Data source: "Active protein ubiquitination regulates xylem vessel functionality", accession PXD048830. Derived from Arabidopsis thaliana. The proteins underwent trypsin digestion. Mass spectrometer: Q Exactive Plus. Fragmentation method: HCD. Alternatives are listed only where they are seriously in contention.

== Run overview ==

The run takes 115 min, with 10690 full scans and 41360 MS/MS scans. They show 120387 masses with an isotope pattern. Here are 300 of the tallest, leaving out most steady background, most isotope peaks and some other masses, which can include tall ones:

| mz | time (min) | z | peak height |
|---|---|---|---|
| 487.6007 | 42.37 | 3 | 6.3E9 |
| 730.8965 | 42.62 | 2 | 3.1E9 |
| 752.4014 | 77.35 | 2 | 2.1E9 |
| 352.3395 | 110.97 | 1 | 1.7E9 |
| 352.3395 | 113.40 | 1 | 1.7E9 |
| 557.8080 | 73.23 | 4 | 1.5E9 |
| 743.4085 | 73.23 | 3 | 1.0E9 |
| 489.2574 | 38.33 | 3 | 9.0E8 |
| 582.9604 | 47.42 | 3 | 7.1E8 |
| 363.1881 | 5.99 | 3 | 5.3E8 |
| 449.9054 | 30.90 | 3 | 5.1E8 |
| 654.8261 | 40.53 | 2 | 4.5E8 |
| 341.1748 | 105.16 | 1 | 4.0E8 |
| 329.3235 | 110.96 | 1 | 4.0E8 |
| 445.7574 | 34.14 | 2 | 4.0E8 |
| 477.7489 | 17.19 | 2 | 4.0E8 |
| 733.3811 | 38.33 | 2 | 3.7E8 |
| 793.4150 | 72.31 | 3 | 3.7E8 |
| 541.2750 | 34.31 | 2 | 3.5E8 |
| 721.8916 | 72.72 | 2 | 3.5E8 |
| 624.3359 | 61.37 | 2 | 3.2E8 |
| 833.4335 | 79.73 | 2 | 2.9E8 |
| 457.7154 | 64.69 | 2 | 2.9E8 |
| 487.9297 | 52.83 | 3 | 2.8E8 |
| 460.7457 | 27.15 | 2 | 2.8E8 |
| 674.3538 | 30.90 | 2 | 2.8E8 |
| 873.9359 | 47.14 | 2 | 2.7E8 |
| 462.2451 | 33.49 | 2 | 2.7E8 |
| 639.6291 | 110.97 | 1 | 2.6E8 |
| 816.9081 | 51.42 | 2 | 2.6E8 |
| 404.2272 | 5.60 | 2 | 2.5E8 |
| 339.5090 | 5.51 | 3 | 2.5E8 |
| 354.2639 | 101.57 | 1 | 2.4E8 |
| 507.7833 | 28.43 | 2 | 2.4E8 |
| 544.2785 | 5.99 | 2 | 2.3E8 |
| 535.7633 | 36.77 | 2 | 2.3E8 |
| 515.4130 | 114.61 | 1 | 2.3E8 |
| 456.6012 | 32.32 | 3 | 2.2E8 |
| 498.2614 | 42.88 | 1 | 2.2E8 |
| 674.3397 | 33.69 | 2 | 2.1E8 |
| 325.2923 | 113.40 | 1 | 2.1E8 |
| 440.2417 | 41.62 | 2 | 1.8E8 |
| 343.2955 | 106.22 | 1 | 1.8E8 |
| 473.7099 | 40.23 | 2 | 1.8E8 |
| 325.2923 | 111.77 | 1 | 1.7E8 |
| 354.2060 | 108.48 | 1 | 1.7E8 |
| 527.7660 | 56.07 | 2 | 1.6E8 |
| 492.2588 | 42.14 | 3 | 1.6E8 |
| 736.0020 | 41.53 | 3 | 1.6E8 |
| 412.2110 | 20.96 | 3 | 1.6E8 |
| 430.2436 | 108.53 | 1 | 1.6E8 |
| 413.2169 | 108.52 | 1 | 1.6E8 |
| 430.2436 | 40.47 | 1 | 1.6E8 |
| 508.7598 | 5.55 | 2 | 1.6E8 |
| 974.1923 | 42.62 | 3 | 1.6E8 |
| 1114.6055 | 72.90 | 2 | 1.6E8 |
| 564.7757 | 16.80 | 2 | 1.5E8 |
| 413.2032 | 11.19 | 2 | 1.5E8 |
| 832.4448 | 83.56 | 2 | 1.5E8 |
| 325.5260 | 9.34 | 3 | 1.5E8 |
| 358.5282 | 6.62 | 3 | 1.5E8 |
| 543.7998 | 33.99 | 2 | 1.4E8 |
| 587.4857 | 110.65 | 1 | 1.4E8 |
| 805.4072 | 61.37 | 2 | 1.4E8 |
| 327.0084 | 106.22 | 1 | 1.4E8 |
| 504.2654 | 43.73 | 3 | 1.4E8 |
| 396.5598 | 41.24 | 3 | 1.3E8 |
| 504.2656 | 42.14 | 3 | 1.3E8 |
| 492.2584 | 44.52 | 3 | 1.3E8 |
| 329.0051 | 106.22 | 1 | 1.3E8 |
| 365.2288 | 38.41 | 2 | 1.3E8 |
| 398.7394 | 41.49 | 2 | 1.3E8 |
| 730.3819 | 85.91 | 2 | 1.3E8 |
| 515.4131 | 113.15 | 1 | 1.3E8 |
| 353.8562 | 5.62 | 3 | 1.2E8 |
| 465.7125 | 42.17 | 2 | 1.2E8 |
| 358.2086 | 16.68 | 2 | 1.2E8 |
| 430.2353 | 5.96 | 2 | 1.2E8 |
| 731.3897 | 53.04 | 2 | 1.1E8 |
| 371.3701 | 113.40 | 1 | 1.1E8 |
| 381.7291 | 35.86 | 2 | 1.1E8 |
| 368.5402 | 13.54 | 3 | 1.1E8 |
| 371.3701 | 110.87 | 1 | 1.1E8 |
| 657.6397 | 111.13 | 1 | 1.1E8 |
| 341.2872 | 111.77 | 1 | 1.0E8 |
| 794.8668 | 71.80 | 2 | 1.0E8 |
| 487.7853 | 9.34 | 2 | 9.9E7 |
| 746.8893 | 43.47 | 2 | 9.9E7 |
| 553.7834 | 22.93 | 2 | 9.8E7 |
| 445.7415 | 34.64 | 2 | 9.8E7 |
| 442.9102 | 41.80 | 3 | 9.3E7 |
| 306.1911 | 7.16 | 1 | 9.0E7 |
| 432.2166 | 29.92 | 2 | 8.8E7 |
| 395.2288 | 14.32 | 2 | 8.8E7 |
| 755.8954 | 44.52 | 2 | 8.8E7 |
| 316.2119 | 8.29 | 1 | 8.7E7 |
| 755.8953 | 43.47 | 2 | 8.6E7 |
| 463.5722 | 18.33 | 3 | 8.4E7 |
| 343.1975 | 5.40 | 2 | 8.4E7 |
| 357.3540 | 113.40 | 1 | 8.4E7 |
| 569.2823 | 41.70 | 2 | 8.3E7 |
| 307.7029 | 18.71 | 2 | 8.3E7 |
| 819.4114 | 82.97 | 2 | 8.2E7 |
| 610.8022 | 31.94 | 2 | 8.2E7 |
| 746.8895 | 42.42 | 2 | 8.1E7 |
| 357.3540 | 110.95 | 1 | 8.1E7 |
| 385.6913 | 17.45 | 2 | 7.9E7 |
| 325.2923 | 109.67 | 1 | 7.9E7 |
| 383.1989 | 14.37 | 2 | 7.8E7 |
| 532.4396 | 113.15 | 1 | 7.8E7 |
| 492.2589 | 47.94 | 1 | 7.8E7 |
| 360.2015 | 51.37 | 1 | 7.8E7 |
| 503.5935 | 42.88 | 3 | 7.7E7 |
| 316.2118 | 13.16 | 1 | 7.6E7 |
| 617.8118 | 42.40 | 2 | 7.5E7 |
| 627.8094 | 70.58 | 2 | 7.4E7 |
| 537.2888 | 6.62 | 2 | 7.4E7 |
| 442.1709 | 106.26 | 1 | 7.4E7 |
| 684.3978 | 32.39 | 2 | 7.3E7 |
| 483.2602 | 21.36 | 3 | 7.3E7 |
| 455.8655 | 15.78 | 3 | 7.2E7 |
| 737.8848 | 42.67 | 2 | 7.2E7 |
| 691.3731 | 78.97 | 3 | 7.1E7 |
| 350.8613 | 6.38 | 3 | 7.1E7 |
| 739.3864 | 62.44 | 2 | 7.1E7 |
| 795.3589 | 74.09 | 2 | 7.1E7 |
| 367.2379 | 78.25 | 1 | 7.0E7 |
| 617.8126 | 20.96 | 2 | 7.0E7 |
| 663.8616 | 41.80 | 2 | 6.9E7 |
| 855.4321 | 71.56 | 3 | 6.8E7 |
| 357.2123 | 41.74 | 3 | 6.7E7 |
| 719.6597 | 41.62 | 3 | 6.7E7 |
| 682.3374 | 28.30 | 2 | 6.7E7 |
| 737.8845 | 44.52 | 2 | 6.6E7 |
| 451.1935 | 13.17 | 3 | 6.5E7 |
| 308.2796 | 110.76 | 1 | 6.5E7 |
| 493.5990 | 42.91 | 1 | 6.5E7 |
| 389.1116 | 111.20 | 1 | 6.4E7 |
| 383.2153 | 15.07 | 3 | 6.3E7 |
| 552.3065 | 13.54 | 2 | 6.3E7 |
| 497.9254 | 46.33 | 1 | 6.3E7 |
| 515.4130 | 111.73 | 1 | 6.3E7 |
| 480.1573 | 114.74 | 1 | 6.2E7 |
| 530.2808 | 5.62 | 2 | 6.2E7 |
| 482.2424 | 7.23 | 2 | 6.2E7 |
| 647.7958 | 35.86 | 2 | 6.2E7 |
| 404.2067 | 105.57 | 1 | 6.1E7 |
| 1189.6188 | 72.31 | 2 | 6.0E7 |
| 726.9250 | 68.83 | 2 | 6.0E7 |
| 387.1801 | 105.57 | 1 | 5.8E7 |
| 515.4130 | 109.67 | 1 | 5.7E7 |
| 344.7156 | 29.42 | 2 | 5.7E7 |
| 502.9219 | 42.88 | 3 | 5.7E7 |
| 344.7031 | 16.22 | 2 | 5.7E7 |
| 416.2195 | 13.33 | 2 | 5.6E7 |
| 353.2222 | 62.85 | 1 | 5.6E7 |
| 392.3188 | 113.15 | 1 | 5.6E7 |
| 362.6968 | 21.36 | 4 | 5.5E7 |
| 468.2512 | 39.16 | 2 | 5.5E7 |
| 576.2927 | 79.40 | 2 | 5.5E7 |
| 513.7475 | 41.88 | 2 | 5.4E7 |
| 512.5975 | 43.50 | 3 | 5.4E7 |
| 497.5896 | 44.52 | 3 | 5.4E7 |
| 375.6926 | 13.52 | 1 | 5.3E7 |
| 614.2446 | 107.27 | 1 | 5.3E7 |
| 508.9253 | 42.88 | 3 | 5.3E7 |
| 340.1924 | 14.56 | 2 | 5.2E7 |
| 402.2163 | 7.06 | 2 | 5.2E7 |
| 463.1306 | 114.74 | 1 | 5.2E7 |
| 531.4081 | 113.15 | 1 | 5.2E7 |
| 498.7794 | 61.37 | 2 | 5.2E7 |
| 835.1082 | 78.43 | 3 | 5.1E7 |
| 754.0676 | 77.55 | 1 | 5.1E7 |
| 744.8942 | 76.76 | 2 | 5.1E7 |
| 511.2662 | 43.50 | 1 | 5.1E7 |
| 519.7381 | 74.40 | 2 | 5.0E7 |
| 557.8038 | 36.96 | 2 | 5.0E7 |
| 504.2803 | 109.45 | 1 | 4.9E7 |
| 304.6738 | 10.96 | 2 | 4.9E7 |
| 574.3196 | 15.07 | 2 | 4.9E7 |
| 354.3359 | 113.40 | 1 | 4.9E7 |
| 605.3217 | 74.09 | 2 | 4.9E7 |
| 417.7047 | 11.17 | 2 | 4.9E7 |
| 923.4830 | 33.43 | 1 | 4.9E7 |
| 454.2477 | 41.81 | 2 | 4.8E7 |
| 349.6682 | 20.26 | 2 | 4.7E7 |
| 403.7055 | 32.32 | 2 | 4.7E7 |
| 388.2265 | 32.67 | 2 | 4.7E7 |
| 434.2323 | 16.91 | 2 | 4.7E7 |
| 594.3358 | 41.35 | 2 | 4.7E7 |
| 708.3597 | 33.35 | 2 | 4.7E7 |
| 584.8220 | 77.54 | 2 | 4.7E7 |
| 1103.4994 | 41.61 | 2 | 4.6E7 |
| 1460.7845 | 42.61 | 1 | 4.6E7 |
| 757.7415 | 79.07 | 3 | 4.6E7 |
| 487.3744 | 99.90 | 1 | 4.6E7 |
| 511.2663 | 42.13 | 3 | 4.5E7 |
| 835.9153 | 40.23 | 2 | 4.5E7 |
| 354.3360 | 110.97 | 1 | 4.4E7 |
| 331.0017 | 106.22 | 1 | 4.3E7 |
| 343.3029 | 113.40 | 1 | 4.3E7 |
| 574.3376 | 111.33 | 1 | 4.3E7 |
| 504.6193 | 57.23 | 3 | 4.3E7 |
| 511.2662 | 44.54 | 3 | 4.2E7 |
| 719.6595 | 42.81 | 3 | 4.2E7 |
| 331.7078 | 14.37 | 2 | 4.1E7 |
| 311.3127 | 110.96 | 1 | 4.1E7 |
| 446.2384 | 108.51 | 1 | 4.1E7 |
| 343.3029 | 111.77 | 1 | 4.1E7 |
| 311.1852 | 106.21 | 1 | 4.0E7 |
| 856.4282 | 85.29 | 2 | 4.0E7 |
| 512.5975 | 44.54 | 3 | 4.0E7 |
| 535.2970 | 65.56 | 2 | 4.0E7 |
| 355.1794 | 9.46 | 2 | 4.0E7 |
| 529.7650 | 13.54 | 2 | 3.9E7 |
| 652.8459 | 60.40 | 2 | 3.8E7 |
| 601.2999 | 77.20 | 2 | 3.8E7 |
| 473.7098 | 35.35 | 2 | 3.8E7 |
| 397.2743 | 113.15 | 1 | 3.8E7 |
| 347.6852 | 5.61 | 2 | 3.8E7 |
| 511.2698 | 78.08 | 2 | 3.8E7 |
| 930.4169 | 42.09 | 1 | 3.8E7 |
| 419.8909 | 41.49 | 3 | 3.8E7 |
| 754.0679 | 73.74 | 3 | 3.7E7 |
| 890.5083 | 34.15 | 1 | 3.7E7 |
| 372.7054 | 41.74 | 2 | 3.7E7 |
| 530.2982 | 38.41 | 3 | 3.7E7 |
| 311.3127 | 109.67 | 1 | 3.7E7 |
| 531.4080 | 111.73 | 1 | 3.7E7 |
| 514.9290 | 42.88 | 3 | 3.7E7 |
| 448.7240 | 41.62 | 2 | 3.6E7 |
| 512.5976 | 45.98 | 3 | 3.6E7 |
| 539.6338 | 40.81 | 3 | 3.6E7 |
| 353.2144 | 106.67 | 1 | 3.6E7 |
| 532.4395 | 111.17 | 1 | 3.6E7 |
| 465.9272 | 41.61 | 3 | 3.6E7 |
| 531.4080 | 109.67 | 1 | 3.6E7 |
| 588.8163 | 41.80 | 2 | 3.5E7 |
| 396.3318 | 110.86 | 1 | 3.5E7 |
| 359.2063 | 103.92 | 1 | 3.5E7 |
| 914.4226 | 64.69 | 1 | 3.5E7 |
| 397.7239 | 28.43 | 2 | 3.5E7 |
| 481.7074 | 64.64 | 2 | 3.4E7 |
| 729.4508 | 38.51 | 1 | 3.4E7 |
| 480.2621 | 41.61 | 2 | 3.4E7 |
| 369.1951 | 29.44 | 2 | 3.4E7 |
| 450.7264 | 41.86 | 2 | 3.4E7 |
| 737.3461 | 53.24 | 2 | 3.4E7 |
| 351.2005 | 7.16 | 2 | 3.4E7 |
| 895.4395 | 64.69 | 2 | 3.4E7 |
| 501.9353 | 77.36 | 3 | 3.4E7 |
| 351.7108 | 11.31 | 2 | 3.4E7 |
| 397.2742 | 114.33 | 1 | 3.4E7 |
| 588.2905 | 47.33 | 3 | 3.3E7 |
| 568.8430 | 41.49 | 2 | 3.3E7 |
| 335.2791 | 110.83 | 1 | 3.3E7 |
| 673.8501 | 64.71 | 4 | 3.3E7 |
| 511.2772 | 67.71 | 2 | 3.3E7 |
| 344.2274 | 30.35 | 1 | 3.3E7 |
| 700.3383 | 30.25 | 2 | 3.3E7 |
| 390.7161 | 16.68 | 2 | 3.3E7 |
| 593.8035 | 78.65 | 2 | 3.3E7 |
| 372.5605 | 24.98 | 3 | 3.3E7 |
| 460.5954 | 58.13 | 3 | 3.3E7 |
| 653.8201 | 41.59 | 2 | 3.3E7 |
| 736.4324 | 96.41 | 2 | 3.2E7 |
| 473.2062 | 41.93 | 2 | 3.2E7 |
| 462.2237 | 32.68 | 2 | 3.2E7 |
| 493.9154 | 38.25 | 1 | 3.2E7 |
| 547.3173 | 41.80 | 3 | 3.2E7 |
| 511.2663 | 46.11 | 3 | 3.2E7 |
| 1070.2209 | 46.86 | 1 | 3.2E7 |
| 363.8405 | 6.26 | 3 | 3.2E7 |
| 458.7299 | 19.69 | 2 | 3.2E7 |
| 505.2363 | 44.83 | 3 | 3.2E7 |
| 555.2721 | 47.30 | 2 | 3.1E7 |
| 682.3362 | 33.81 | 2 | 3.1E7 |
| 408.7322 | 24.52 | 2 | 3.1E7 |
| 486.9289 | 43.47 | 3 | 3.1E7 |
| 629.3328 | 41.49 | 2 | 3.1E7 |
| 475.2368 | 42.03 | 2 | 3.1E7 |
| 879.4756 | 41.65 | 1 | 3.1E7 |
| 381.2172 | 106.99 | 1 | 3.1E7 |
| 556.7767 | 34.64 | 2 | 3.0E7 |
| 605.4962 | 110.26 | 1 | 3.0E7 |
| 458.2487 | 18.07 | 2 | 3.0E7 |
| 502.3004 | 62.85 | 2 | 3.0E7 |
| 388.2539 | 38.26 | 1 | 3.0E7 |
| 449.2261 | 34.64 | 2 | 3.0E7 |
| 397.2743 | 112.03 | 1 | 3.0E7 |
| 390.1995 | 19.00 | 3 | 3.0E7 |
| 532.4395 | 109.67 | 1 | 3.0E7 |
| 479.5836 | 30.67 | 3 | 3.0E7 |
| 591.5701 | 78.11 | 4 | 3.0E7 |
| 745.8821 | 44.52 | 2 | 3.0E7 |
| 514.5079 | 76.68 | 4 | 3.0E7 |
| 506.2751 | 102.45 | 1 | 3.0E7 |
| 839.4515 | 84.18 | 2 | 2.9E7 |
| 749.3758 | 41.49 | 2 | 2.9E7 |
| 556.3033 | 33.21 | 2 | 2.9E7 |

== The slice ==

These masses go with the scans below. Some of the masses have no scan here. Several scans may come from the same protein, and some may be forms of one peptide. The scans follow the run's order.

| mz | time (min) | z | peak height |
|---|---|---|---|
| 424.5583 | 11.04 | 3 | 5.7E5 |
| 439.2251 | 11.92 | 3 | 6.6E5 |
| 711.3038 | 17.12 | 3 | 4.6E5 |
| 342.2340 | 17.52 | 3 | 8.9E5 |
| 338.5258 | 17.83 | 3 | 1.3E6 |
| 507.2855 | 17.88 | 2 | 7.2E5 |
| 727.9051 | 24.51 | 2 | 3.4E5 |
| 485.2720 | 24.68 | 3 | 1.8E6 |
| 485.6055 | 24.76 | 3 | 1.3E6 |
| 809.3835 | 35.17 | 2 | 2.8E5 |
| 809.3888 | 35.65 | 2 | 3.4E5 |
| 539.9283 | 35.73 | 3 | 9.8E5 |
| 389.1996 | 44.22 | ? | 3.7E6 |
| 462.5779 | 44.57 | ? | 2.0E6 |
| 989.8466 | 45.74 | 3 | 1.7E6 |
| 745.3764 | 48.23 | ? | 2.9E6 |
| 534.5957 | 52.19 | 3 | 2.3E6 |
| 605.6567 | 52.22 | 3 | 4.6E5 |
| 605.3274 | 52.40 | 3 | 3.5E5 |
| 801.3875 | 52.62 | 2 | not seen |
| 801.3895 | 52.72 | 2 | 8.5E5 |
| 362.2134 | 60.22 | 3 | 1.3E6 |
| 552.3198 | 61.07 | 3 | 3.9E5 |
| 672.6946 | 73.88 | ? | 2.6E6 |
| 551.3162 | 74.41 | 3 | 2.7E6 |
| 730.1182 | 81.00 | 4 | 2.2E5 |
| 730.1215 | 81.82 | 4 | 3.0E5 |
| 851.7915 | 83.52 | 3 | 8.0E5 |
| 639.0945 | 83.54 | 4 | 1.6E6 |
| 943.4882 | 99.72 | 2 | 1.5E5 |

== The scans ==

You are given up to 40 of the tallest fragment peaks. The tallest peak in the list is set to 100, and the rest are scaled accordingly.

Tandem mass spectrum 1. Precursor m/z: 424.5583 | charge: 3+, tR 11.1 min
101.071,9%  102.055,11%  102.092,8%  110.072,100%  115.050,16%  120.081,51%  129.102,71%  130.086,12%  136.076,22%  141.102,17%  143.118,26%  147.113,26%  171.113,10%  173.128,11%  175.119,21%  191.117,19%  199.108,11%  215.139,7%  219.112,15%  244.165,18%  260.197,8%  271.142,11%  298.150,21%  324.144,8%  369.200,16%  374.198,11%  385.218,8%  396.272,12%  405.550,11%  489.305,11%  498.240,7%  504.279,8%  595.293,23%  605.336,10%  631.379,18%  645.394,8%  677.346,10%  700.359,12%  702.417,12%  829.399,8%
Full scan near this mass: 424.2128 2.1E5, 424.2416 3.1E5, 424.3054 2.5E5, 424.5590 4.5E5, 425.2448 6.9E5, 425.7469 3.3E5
Leading candidate: SK[GG]IESDLHTK
Conf.: 0.90
From: UBA domain-containing protein (At1g04850, A0A178W2G7)
Interpreted peaks: 102.06: immonium E, 110.07: immonium H, 129.10: y1-H2O, 130.09: y1-NH3, 147.11: y1, 385.22: y3, 700.36: y6, 829.40: y7

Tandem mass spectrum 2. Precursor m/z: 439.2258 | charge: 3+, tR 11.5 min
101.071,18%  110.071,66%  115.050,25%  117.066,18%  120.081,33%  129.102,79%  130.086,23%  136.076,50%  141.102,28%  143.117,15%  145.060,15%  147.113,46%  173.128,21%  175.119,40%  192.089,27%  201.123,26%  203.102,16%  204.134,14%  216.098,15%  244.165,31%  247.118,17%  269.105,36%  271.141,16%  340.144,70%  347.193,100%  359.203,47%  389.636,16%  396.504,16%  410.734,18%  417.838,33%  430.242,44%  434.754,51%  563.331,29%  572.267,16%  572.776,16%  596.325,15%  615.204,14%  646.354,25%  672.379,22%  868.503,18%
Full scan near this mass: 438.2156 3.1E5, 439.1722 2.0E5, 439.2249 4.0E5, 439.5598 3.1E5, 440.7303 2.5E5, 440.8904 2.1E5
Leading candidate: GSDSTPVK[GG]APSR
Conf.: 0.99
From: GLABRA2 expression modulator (GEM, Q8S8F8)
Interpreted peaks: 117.07: a2, 145.06: b2, 175.12: y1, 359.20: y3, 430.24: y4, 434.75: y7²⁺, 672.38: y5, 868.50: y7

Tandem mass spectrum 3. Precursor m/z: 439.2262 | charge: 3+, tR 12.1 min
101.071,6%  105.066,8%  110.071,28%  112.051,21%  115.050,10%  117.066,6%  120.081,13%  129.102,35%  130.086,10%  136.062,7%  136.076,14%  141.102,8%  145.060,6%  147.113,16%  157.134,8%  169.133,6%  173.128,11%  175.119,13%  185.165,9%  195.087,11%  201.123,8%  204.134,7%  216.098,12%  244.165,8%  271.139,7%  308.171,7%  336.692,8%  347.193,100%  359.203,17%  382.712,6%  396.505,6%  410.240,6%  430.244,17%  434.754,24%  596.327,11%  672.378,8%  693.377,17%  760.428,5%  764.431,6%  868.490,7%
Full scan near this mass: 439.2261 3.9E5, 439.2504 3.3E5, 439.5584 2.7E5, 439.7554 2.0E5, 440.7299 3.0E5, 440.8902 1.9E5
Same precursor as scan 2. The peaks in common include scan 2's b2, y1, y3, y4, y5, y7 and y7²⁺.
Leading candidate: GSDSTPVK[GG]APSR
Conf.: 0.99
From: GLABRA2 expression modulator (GEM, Q8S8F8)
Interpreted peaks: 117.07: a2, 145.06: b2, 175.12: y1, 336.69: y5²⁺, 359.20: y3, 430.24: y4, 434.75: y7²⁺, 672.38: y5, 868.49: y7

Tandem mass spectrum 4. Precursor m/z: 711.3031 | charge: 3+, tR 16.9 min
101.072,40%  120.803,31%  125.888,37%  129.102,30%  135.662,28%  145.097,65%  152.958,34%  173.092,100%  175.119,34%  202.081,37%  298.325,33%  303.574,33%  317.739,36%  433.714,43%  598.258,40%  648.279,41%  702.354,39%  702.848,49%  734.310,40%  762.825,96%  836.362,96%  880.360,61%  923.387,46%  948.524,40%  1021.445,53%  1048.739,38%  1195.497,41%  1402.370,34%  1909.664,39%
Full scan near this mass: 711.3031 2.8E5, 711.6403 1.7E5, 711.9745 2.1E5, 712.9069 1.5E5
Leading candidate: TANSSFGGSQSSSSGHNNSYR
Conf.: 0.90
From: ADP-ribosylation factor GTPase-activating protein AGD7 (AGD7, O80925)
Interpreted peaks: 101.07: immonium Q, 145.10: a2, 173.09: b2, 175.12: y1, 202.08: NS internal, 598.26: y11²⁺, 734.31: y14²⁺, 762.83: y15²⁺, 836.36: y16²⁺, 923.39: y18²⁺, 1021.45: y9, 1195.50: y11

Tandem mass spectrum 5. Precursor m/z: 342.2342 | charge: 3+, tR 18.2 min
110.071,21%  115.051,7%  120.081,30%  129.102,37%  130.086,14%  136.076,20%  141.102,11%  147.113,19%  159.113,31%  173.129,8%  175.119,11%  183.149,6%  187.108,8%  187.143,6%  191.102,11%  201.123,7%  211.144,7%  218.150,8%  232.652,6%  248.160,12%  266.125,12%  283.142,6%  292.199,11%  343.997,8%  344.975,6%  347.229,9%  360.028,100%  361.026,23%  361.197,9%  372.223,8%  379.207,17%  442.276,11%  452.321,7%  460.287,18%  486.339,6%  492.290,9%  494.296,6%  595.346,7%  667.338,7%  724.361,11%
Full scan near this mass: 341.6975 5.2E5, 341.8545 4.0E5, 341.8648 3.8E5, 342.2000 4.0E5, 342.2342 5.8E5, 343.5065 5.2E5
Leading candidate: KLPLIK[GG]AK
Conf.: 0.90
From: Large ribosomal subunit protein uL22y (RPL17B, P51413)
Interpreted peaks: 129.10: y1-H2O, 130.09: y1-NH3, 147.11: y1, 201.12: y2-NH3, 218.15: y2, 442.28: y3-H2O, 452.32: b4, 460.29: y3

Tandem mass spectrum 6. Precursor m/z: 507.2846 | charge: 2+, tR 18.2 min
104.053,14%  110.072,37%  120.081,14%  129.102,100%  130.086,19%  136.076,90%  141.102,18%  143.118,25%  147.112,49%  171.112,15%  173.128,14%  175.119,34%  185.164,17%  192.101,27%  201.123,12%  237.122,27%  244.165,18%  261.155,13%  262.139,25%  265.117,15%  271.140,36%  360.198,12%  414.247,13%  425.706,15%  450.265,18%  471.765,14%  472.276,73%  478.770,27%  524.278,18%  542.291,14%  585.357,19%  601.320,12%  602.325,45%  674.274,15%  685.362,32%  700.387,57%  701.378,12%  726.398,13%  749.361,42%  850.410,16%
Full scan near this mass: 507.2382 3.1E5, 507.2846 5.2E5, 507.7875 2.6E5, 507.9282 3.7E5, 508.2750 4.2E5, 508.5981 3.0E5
Leading candidate: AK[GG]DIPLDK
Conf.: 0.99
From: Uncharacterized protein T10D10.3 (T10D10.3, Q9C9E8)
Interpreted peaks: 129.10: y1-H2O, 130.09: y1-NH3, 147.11: y1, 262.14: y2, 471.77: y7²⁺, 472.28: y4, 524.28: b4-H2O, 542.29: b4, 585.36: y5, 700.39: y6

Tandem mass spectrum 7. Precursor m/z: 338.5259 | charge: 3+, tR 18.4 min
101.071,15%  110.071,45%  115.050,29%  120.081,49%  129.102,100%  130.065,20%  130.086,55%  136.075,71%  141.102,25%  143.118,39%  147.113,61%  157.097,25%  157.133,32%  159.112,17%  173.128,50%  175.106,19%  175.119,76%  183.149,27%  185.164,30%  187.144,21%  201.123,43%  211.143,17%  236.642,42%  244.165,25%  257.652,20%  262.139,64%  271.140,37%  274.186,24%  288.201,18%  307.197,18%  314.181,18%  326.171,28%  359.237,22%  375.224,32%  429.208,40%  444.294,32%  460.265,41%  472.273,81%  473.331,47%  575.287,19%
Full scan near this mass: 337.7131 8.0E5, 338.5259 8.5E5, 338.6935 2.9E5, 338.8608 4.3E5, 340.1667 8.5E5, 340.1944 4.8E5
The same neutral mass as scan 6, at another charge and at about the same time. Shared peaks include that scan's y1, y2 and y4.
Leading candidate: AK[GG]DIPLDK
Conf.: 0.99
From: Uncharacterized protein T10D10.3 (T10D10.3, Q9C9E8)
Interpreted peaks: 129.10: y1-H2O, 130.09: y1-NH3, 147.11: y1, 236.64: y4²⁺, 262.14: y2, 314.18: b2, 326.17: DIP internal, 375.22: y3, 429.21: b3, 472.27: y4

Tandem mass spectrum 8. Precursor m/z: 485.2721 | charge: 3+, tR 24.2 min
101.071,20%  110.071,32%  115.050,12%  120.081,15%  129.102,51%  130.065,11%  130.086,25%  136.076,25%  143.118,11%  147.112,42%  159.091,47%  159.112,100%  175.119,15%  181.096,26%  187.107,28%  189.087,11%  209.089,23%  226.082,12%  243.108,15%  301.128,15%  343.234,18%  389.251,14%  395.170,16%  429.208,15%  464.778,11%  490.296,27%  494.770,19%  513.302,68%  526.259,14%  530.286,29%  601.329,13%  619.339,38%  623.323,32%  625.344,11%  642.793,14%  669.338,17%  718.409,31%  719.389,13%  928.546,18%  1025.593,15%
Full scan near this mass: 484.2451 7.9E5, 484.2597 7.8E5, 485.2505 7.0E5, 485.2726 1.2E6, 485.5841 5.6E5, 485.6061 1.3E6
Leading candidate: SVQNPPLVETK[GG]K
Conf.: 0.99
From: Protein STRUBBELIG-RECEPTOR FAMILY 7 (SRF7, Q9LUL4)
Interpreted peaks: 101.07: immonium Q, 129.10: y1-H2O, 130.09: y1-NH3, 147.11: y1, 159.11: a2, 187.11: b2, 243.11: QN internal, 389.25: y2, 429.21: b4, 464.78: y7²⁺, 490.30: y3, 513.30: y8²⁺, 526.26: b5, 601.33: y4-H2O, 619.34: y4, 625.34: y10-H2O²⁺, 718.41: y5, 928.55: y7, 1025.59: y8

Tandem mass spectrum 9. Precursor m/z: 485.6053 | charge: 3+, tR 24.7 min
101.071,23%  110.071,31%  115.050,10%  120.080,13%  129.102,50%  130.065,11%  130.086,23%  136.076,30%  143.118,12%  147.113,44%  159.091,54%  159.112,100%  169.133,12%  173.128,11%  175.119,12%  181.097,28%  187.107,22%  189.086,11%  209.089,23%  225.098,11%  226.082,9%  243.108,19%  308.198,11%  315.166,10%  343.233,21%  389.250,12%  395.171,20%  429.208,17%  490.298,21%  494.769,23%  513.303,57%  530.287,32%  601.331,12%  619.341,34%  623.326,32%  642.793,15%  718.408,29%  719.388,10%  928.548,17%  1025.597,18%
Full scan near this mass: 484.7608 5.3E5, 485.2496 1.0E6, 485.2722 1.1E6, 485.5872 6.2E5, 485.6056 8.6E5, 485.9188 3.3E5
Leading candidate: SVQNPPLVETK[GG]K with an M+1 precursor
Conf.: 0.99
From: Protein STRUBBELIG-RECEPTOR FAMILY 7 (SRF7, Q9LUL4)
Interpreted peaks: 101.07: immonium Q, 129.10: y1-H2O, 130.09: y1-NH3, 147.11: y1, 159.11: a2, 187.11: b2, 243.11: QN internal, 308.20: PPL internal, 315.17: b3, 389.25: y2, 429.21: b4, 490.30: y3, 513.30: y8²⁺, 601.33: y4-H2O, 619.34: y4, 718.41: y5, 928.55: y7, 1025.60: y8

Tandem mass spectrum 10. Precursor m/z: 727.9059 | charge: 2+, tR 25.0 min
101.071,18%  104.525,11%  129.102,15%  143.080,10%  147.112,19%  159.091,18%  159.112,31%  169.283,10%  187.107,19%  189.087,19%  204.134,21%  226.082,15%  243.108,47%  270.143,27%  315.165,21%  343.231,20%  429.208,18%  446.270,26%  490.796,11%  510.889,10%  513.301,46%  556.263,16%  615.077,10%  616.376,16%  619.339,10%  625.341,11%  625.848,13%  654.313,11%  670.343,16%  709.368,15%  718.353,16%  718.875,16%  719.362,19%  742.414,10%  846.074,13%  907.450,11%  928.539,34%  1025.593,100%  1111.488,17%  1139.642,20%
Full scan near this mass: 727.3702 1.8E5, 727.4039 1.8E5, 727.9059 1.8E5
Leading candidate: SVQNPPLVETK[GG]K with an M+1 precursor
Conf.: 0.99
From: Protein STRUBBELIG-RECEPTOR FAMILY 7 (SRF7, Q9LUL4)
Interpreted peaks: 101.07: immonium Q, 129.10: y1-H2O, 147.11: y1, 159.11: a2, 187.11: b2, 243.11: QN internal, 315.17: b3, 429.21: b4, 513.30: y8²⁺, 619.34: y4, 625.34: y10-H2O²⁺, 625.85: y10-H2O²⁺+i, 719.36: b7-NH3, 928.54: y7, 1025.59: y8, 1139.64: y9

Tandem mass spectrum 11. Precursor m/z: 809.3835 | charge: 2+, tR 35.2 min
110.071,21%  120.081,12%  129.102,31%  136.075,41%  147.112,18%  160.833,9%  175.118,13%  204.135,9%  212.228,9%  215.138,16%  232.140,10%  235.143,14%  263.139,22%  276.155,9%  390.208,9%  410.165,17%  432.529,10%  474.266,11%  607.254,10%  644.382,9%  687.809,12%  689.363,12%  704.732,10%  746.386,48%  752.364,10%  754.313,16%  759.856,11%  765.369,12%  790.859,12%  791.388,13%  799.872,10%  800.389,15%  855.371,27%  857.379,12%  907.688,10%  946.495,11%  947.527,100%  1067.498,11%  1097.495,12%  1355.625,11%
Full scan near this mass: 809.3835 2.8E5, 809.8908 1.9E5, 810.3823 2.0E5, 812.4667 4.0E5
Leading candidate: VYFDM[Oxidation]TVGGK[GG]SAGR
Conf.: 0.90
From: Peptidyl-prolyl cis-trans isomerase CYP19-1 (CYP19-1, Q38900)
Interpreted peaks: 120.08: immonium F, 136.08: immonium Y, 175.12: y1, 232.14: y2, 235.14: a2, 263.14: b2, 390.21: y4, 689.36: y6, 746.39: y7, 759.86: y13²⁺, 800.39: precursor-H2O²⁺, 946.50: y9, 1355.63: y12

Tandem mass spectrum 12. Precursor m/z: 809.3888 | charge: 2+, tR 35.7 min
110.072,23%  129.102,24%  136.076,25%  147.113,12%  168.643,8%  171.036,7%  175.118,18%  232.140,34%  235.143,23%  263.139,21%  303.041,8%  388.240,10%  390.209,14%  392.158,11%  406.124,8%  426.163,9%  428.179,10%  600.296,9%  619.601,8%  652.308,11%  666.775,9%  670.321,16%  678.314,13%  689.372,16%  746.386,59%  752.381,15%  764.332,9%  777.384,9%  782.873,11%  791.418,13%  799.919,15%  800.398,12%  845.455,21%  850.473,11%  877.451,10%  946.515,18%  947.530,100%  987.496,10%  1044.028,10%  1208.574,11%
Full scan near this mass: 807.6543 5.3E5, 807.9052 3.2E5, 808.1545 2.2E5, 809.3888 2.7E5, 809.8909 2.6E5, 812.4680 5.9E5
Same precursor as scan 11. The peaks in common include scan 11's b2, y1, y2, y4, y6, y7 and y9.
Leading candidate: VYFDM[Oxidation]TVGGK[GG]SAGR
Conf.: 0.99
From: Peptidyl-prolyl cis-trans isomerase CYP19-1 (CYP19-1, Q38900)
Interpreted peaks: 136.08: immonium Y, 175.12: y1, 232.14: y2, 235.14: a2, 263.14: b2, 390.21: y4, 426.16: YFD internal, 678.31: y12²⁺, 689.37: y6, 746.39: y7, 777.38: precursor-CH4SO²⁺, 800.40: precursor-H2O²⁺, 845.46: y8, 946.52: y9, 1208.57: y11

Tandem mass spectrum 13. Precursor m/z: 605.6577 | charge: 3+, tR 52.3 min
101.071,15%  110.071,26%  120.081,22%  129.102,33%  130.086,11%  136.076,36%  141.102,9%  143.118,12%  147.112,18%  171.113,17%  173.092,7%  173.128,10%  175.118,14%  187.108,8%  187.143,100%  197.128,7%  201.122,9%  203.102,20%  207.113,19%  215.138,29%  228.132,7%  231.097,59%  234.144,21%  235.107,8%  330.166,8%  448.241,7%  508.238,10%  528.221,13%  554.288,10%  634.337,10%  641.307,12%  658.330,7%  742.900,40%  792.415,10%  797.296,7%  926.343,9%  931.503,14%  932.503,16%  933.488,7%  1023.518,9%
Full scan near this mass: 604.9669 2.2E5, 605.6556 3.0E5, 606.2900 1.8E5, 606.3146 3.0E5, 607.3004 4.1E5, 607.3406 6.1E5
Leading candidate: TEVPVK[GG]DPSLSVVDSK with an M+1 precursor
Conf.: 0.90
From: GLABRA2 expression modulator (GEM, Q8S8F8)
Interpreted peaks: 129.10: y1-H2O, 130.09: y1-NH3, 147.11: y1, 203.10: a2, 231.10: b2, 234.14: y2, 330.17: b3, 448.24: y4, 554.29: PVK[GG]D internal, 634.34: y6, 742.90: y13²⁺, 931.50: y9, 932.50: y9+i

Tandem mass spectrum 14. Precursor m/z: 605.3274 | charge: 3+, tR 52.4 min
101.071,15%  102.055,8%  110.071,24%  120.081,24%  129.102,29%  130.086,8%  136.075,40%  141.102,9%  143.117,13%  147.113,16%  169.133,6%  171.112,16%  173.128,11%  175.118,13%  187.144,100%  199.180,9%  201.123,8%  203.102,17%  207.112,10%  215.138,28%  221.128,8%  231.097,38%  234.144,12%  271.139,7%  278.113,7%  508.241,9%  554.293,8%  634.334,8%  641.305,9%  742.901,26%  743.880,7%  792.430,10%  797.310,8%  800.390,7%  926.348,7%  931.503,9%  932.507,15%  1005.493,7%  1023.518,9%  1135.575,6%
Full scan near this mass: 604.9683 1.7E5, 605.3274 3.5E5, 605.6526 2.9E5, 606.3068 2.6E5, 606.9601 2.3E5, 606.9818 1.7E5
Leading candidate: TEVPVK[GG]DPSLSVVDSK
Conf.: 0.90
From: GLABRA2 expression modulator (GEM, Q8S8F8)
Interpreted peaks: 102.06: immonium E, 129.10: y1-H2O, 130.09: y1-NH3, 147.11: y1, 203.10: a2, 231.10: b2, 234.14: y2, 554.29: PVK[GG]D internal, 634.33: y6, 742.90: y13²⁺, 792.43: y14²⁺, 931.50: y9

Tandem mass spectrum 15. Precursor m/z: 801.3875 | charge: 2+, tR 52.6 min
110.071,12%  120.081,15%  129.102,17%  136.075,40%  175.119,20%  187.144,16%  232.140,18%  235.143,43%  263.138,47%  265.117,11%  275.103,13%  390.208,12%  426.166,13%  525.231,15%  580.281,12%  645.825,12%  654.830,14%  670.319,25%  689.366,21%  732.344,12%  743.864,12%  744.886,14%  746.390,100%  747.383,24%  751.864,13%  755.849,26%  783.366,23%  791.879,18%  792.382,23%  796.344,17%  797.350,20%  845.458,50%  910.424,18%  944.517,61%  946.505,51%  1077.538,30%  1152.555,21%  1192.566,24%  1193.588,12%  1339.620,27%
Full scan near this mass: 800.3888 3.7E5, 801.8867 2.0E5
Relative to scan 11, this peptide measures about 15.99 Da lighter. Recurring here: scan 11's b2, y1, y2, y4, y6, y7 and y9. Shifted by that mass, divided by the ion's charge: that scan's y12 to 1339.62, y13²⁺ to 751.86.
Leading candidate: VYFDMTVGGK[GG]SAGR
Conf.: 0.99
From: Peptidyl-prolyl cis-trans isomerase CYP19-1 (CYP19-1, Q38900)
Interpreted peaks: 120.08: immonium F, 136.08: immonium Y, 175.12: y1, 232.14: y2, 235.14: a2, 263.14: b2, 390.21: y4, 426.17: YFD internal, 525.23: b4, 670.32: y12²⁺, 689.37: y6, 746.39: y7, 751.86: y13²⁺, 792.38: precursor-H2O²⁺, 845.46: y8, 946.51: y9, 1077.54: y10, 1192.57: y11, 1339.62: y12

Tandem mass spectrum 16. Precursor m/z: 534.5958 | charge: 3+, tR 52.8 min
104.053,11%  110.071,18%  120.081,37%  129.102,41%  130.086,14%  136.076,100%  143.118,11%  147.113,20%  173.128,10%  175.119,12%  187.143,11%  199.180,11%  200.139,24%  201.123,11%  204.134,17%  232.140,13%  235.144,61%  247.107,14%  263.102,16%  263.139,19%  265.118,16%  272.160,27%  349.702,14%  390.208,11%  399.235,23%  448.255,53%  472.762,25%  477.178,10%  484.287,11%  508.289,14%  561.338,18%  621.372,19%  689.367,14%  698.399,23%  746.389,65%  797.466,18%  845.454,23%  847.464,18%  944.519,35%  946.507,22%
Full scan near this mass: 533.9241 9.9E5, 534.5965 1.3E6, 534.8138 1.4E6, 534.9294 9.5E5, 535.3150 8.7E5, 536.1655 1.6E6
The same neutral mass as scan 15, in a different charge state and at about the same time. Recurring here: that scan's b2, y1, y2, y4, y6, y7, y8 and y9.
Leading candidate: VYFDMTVGGK[GG]SAGR
Conf.: 0.99
From: Peptidyl-prolyl cis-trans isomerase CYP19-1 (CYP19-1, Q38900)
Interpreted peaks: 104.05: immonium M, 120.08: immonium F, 136.08: immonium Y, 173.13: TV-CO internal, 175.12: y1, 201.12: TV internal, 232.14: y2, 235.14: a2, 263.10: FD internal, 263.14: b2, 390.21: y4, 689.37: y6, 746.39: y7, 845.45: y8, 946.51: y9

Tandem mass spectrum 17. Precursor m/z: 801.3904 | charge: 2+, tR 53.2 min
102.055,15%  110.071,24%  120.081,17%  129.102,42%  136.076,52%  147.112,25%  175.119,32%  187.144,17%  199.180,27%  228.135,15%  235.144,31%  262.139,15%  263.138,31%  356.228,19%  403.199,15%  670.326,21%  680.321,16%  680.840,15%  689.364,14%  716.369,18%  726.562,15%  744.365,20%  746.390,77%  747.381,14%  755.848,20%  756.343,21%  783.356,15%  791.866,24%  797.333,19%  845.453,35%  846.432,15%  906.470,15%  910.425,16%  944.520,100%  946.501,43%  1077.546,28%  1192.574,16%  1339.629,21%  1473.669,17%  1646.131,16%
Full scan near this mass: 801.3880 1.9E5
The same neutral mass as scan 16, in a different charge state and at about the same time. Shared peaks include that scan's b2, y1, y6, y7, y8 and y9.
Leading candidate: VYFDMTVGGK[GG]SAGR
Conf.: 0.99
From: Peptidyl-prolyl cis-trans isomerase CYP19-1 (CYP19-1, Q38900)
Interpreted peaks: 120.08: immonium F, 136.08: immonium Y, 175.12: y1, 235.14: a2, 263.14: b2, 670.33: y12²⁺, 689.36: y6, 746.39: y7, 845.45: y8, 946.50: y9, 1077.55: y10, 1192.57: y11, 1339.63: y12

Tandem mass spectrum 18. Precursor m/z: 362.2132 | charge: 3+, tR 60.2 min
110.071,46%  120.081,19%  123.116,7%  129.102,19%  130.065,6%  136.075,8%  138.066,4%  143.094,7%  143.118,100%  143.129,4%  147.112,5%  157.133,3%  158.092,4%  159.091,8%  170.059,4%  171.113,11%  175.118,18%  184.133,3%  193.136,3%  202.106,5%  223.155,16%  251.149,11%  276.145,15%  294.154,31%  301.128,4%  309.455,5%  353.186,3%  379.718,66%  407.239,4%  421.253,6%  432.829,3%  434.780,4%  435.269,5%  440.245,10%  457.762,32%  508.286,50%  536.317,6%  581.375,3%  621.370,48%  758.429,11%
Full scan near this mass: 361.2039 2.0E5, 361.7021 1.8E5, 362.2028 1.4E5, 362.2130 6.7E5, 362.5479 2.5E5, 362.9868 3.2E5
Leading candidate: GLGVHISFVR
Conf.: 0.99
From: ADP-ribosylation factor GTPase-activating protein AGD7 (AGD7, O80925) (or a close relative)
Interpreted peaks: 110.07: immonium H, 120.08: immonium F, 143.12: a2, 158.09: y1-NH3, 171.11: b2, 175.12: y1, 223.16: HI-CO internal, 251.15: HI internal, 294.15: GVH internal, 379.72: y6²⁺, 407.24: LGVH internal, 421.25: y3, 457.76: y8²⁺, 508.29: y4, 621.37: y5, 758.43: y6

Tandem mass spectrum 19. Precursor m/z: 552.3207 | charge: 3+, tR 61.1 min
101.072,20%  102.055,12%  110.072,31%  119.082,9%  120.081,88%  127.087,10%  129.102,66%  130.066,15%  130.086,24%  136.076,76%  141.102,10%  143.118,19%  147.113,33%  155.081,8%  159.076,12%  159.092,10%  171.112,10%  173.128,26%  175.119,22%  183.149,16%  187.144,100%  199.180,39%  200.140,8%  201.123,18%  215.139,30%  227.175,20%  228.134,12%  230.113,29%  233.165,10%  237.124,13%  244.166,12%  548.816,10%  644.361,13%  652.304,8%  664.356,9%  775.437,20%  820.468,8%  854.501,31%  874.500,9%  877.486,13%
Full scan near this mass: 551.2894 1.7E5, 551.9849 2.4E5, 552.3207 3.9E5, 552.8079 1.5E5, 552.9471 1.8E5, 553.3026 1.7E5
Leading candidate: TLETIK[GG]PISLEAPK with an M+1 precursor
Conf.: 0.90
From: UBA domain-containing protein (At1g04850, A0A178W2G7)
Interpreted peaks: 102.06: immonium E, 129.10: y1-H2O, 130.09: y1-NH3, 147.11: y1, 187.14: a2, 215.14: b2, 244.17: y2, 644.36: y6, 854.50: y8

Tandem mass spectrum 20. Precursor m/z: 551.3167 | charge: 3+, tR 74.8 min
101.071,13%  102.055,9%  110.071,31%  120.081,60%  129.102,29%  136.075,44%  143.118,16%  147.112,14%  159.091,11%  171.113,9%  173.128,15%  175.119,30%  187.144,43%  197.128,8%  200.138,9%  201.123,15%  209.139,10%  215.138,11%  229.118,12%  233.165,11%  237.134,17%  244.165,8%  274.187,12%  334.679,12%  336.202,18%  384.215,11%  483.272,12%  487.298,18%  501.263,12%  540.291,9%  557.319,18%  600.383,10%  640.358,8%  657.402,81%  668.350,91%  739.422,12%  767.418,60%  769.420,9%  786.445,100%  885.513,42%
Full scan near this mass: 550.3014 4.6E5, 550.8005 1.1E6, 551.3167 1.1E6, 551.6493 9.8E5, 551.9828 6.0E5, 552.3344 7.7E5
Leading candidate: HVVFGQVVEGLNVVR
Conf.: 0.99
From: Peptidyl-prolyl cis-trans isomerase CYP19-1 (CYP19-1, Q38900)
Interpreted peaks: 101.07: immonium Q, 102.06: immonium E, 110.07: immonium H, 120.08: immonium F, 143.12: GL-CO internal, 171.11: GL internal, 175.12: y1, 201.12: VE-CO internal, 209.14: a2, 229.12: VE internal, 237.13: b2, 274.19: y2, 334.68: b6²⁺, 336.20: b3, 384.22: b7²⁺, 483.27: b4, 487.30: y4, 540.29: b5, 600.38: y5, 640.36: a6, 657.40: y6, 668.35: b6, 739.42: a7, 767.42: b7, 769.42: y7-NH3, 786.45: y7, 885.51: y8

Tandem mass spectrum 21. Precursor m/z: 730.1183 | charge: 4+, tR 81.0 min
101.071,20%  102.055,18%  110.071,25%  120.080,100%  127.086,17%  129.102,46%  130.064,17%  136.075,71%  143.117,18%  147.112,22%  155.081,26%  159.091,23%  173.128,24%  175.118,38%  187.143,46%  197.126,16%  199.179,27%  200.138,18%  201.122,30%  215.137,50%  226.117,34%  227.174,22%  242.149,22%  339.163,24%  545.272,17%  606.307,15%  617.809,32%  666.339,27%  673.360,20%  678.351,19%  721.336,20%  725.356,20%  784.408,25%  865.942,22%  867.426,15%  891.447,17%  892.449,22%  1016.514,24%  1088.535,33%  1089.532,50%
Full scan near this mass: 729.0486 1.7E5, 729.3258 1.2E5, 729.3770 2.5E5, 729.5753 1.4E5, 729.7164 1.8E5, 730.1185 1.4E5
Leading candidate: LQQLMSEEQVFDLTEVK[GG]PHEFVR with an M+1 precursor
Conf.: 0.55
From: Diacylglycerol kinase 3 (DGK3, Q8VZG1), if the peptide is right
Interpreted peaks: 101.07: immonium Q, 102.06: immonium E, 110.07: immonium H, 120.08: immonium F, 175.12: y1, 242.15: b2, 678.35: y10²⁺, 725.36: precursor-H2O⁴⁺, 784.41: y6, 865.94: y13²⁺, 892.45: y21³⁺

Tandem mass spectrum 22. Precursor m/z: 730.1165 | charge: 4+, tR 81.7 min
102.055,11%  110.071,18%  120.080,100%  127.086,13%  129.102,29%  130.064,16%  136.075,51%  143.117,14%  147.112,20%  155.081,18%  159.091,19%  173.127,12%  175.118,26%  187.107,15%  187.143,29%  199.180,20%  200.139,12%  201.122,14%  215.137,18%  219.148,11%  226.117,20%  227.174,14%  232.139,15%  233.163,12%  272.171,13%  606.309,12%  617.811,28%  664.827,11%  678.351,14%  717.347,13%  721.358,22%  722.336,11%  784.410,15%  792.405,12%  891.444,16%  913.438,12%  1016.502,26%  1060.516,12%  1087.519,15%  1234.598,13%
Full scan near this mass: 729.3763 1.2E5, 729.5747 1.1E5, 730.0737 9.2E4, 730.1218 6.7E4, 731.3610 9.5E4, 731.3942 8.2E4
Leading candidate: LQQLMSEEQVFDLTEVK[GG]PHEFVR with an M+1 precursor
Conf.: 0.10
Runners-up: LQ[Deamidated]QLMSEEQVFDLTEVK[GG]PHEFVR [0.10]; LQQLMSEEQ[Deamidated]VFDLTEVK[GG]PHEFVR [0.05]; LQQ[Deamidated]LMSEEQVFDLTEVK[GG]PHEFVR [0.05]
From: Diacylglycerol kinase 3 (DGK3, Q8VZG1), if the peptide is right
Interpreted peaks (first sequence): 102.06: immonium E, 110.07: immonium H, 120.08: immonium F, 175.12: y1, 678.35: y10²⁺, 784.41: y6, 792.41: y12²⁺, 1087.52: b9

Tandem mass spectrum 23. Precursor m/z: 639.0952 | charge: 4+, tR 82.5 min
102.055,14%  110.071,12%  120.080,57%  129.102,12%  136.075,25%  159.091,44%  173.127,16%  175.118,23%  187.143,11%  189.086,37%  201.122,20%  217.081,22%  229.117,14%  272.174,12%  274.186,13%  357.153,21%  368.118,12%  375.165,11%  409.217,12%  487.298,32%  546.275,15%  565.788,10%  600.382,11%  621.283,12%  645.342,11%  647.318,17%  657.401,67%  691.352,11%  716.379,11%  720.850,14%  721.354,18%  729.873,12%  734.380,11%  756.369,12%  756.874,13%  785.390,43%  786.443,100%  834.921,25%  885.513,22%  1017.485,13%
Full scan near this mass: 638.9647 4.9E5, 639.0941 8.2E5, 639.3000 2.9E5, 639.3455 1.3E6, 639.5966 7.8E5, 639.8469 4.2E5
Compared with scan 20, the neutral mass is about 901.42 Da heavier. Shared peaks include that scan's y1, y2, y4, y5, y6, y7 and y8. Moved by the same mass, divided by the ion's charge: scan 20's b6²⁺ to 785.39 (b13²⁺ here), b7²⁺ to 834.92 (b14²⁺ here).
Leading candidate: TSWLDGK[GG]HVVFGQVVEGLNVVR
Conf.: 0.99
From: Peptidyl-prolyl cis-trans isomerase CYP19-1 (CYP19-1, Q38900)
Interpreted peaks: 102.06: immonium E, 110.07: immonium H, 120.08: immonium F, 159.09: immonium W, 175.12: y1, 189.09: b2, 201.12: LD-CO internal, 229.12: LD internal, 274.19: y2, 357.15: b3-H2O, 375.17: b3, 487.30: y4, 600.38: y5, 657.40: y6, 721.35: b12²⁺, 785.39: b13²⁺, 786.44: y7, 834.92: b14²⁺, 885.51: y8

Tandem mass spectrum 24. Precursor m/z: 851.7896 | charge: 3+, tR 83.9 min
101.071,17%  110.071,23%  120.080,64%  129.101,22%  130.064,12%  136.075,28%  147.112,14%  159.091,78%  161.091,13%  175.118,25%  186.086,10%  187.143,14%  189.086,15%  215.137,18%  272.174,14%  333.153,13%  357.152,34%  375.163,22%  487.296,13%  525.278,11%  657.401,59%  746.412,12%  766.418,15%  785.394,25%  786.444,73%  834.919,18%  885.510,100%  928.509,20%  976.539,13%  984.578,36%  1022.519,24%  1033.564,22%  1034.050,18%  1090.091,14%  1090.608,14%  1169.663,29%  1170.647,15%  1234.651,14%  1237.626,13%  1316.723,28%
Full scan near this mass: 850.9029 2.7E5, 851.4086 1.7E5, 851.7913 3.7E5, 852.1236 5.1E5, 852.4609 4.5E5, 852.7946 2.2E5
The same neutral mass as scan 23, at another charge. Shared peaks include that scan's b3, b13²⁺, b14²⁺, y1, y4, y6, y7 and y8.
Leading candidate: TSWLDGK[GG]HVVFGQVVEGLNVVR
Conf.: 0.99
From: Peptidyl-prolyl cis-trans isomerase CYP19-1 (CYP19-1, Q38900)
Interpreted peaks: 101.07: immonium Q, 110.07: immonium H, 120.08: immonium F, 159.09: immonium W, 161.09: a2, 175.12: y1, 186.09: GQ internal, 189.09: b2, 333.15: FGQ internal, 357.15: b3-H2O, 375.16: b3, 487.30: y4, 657.40: y6, 785.39: b13²⁺, 786.44: y7, 834.92: b14²⁺, 885.51: y8, 984.58: y9, 1033.56: y18²⁺, 1090.09: y19²⁺, 1169.66: y11, 1237.63: b10, 1316.72: y12

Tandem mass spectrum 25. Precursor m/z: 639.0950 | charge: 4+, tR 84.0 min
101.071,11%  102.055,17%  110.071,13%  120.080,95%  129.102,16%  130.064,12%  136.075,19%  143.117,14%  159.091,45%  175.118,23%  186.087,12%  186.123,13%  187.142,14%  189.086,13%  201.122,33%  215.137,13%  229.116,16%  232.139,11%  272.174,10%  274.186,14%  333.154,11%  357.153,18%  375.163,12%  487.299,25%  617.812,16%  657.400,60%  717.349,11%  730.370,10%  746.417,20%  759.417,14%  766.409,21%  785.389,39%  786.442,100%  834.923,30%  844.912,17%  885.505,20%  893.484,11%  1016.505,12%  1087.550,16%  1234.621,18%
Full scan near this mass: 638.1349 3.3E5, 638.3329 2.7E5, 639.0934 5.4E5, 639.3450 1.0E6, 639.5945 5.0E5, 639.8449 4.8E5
The same precursor as scan 23, but 2 min later. The peaks in common include that scan's b13²⁺, b14²⁺, y1, y2, y4, y6, y7 and y8.
Leading candidate: TSWLDGK[GG]HVVFGQVVEGLNVVR
Conf.: 0.90
From: Peptidyl-prolyl cis-trans isomerase CYP19-1 (CYP19-1, Q38900)
Interpreted peaks: 101.07: immonium Q, 102.06: immonium E, 110.07: immonium H, 120.08: immonium F, 159.09: immonium W, 175.12: y1, 186.09: GQ internal, 189.09: b2, 201.12: LD-CO internal, 229.12: LD internal, 274.19: y2, 333.15: FGQ internal, 357.15: b3-H2O, 375.16: b3, 487.30: y4, 657.40: y6, 785.39: b13²⁺, 786.44: y7, 834.92: b14²⁺, 885.51: y8

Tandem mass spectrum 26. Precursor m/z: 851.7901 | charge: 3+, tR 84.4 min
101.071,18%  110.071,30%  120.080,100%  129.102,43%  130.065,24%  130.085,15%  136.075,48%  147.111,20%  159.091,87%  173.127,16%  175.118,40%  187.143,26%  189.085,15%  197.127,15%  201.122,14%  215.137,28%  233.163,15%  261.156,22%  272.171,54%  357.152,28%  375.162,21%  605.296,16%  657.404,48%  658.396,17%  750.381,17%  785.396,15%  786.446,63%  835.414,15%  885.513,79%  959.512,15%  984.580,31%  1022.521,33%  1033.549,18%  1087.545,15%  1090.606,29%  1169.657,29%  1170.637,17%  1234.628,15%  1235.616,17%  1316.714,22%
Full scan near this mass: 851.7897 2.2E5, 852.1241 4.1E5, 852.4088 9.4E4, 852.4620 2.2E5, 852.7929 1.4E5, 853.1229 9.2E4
The same precursor as scan 24. The peaks in common include that scan's y1, y6, y7, y8, y9, y11, y12 and y18²⁺.
Leading candidate: TSWLDGK[GG]HVVFGQVVEGLNVVR
Conf.: 0.90
From: Peptidyl-prolyl cis-trans isomerase CYP19-1 (CYP19-1, Q38900)
Interpreted peaks: 101.07: immonium Q, 110.07: immonium H, 120.08: immonium F, 159.09: immonium W, 175.12: y1, 189.09: b2, 357.15: b3-H2O, 375.16: b3, 657.40: y6, 785.40: b13²⁺, 786.45: y7, 885.51: y8, 984.58: y9, 1033.55: y18²⁺, 1169.66: y11, 1316.71: y12

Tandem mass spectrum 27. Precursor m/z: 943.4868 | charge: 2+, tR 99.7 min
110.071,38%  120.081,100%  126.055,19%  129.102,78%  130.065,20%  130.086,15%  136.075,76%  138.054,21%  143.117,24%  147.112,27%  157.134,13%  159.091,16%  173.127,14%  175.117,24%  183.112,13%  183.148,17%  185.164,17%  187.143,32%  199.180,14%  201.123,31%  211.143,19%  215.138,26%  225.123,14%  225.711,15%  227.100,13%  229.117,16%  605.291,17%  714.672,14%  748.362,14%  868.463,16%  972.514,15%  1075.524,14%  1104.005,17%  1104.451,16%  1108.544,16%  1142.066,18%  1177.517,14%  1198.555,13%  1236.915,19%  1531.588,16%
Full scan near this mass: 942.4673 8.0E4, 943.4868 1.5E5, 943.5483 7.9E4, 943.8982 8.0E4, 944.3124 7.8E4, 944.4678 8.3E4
Leading candidate: not identified

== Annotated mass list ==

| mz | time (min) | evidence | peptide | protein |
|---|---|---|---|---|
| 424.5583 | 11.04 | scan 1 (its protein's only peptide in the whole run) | SK[GG]IESDLHTK | UBA domain-containing protein (A0A178W2G7) (rests on one peptide) |
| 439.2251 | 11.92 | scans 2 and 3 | GSDSTPVK[GG]APSR | GEM |
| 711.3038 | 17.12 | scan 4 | TANSSFGGSQSSSSGHNNSYR | AGD7 |
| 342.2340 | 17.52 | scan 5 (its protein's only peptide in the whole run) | KLPLIK[GG]AK | RPL17B (rests on one peptide) |
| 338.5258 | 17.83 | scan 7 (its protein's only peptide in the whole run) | AK[GG]DIPLDK | T10D10.3 (rests on one peptide) |
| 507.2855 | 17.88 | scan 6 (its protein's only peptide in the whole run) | AK[GG]DIPLDK | T10D10.3 (rests on one peptide) |
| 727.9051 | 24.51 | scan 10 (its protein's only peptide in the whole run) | SVQNPPLVETK[GG]K with an M+1 precursor | SRF7 (rests on one peptide) |
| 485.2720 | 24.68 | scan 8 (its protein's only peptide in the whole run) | SVQNPPLVETK[GG]K | SRF7 (rests on one peptide) |
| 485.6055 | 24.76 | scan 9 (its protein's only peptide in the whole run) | SVQNPPLVETK[GG]K with an M+1 precursor | SRF7 (rests on one peptide) |
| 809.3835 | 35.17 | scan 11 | VYFDM[Oxidation]TVGGK[GG]SAGR | CYP19-1 |
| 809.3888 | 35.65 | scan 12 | VYFDM[Oxidation]TVGGK[GG]SAGR | CYP19-1 |
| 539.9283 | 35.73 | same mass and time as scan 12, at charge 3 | VYFDM[Oxidation]TVGGK[GG]SAGR | CYP19-1 |
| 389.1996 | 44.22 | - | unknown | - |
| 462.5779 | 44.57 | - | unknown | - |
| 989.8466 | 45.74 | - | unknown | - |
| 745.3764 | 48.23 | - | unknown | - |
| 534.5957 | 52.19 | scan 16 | VYFDMTVGGK[GG]SAGR | CYP19-1 |
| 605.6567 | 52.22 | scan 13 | TEVPVK[GG]DPSLSVVDSK with an M+1 precursor | GEM |
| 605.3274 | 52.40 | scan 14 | TEVPVK[GG]DPSLSVVDSK | GEM |
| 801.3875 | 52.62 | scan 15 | VYFDMTVGGK[GG]SAGR | CYP19-1 |
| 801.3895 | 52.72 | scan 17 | VYFDMTVGGK[GG]SAGR | CYP19-1 |
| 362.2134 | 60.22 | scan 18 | GLGVHISFVR | AGD7 (or a close relative) |
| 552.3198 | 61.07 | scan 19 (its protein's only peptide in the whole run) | TLETIK[GG]PISLEAPK with an M+1 precursor | UBA domain-containing protein (A0A178W2G7) (rests on one peptide) |
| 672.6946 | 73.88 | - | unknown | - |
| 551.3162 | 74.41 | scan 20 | HVVFGQVVEGLNVVR | CYP19-1 |
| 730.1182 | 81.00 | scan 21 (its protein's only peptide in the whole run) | LQQLMSEEQVFDLTEVK[GG]PHEFVR with an M+1 precursor (uncertain) | DGK3, if the peptide is right (rests on one peptide) |
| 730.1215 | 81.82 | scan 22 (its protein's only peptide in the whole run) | LQQLMSEEQVFDLTEVK[GG]PHEFVR with an M+1 precursor (only a guess) | DGK3, if the peptide is right (rests on one peptide) |
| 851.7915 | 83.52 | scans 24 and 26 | TSWLDGK[GG]HVVFGQVVEGLNVVR | CYP19-1 |
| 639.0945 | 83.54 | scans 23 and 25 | TSWLDGK[GG]HVVFGQVVEGLNVVR | CYP19-1 |
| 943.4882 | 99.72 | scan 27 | unknown | - |

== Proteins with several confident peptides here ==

- Scans 1 and 19: 2 peptides of UBA domain-containing protein (At1g04850, A0A178W2G7). These scans cover residues 54-63 and 74-87 of its 413 residues.
- Scans 2, 3, 13 and 14: 2 peptides of GLABRA2 expression modulator (GEM, Q8S8F8). These scans cover residues 12-27 and 50-61 of its 299 residues.
- Scans 4 and 18: 2 peptides of ADP-ribosylation factor GTPase-activating protein AGD7 (AGD7, O80925). These scans cover residues 48-57 and 363-383 of its 456 residues. 1 of the peptides could also come from a close relative.
- Scans 11, 12, 15, 16, 17, 20, 23, 24, 25 and 26: 3 peptides of Peptidyl-prolyl cis-trans isomerase CYP19-1 (CYP19-1, Q38900). These scans cover residues 7-20 and 127-148 of its 173 residues.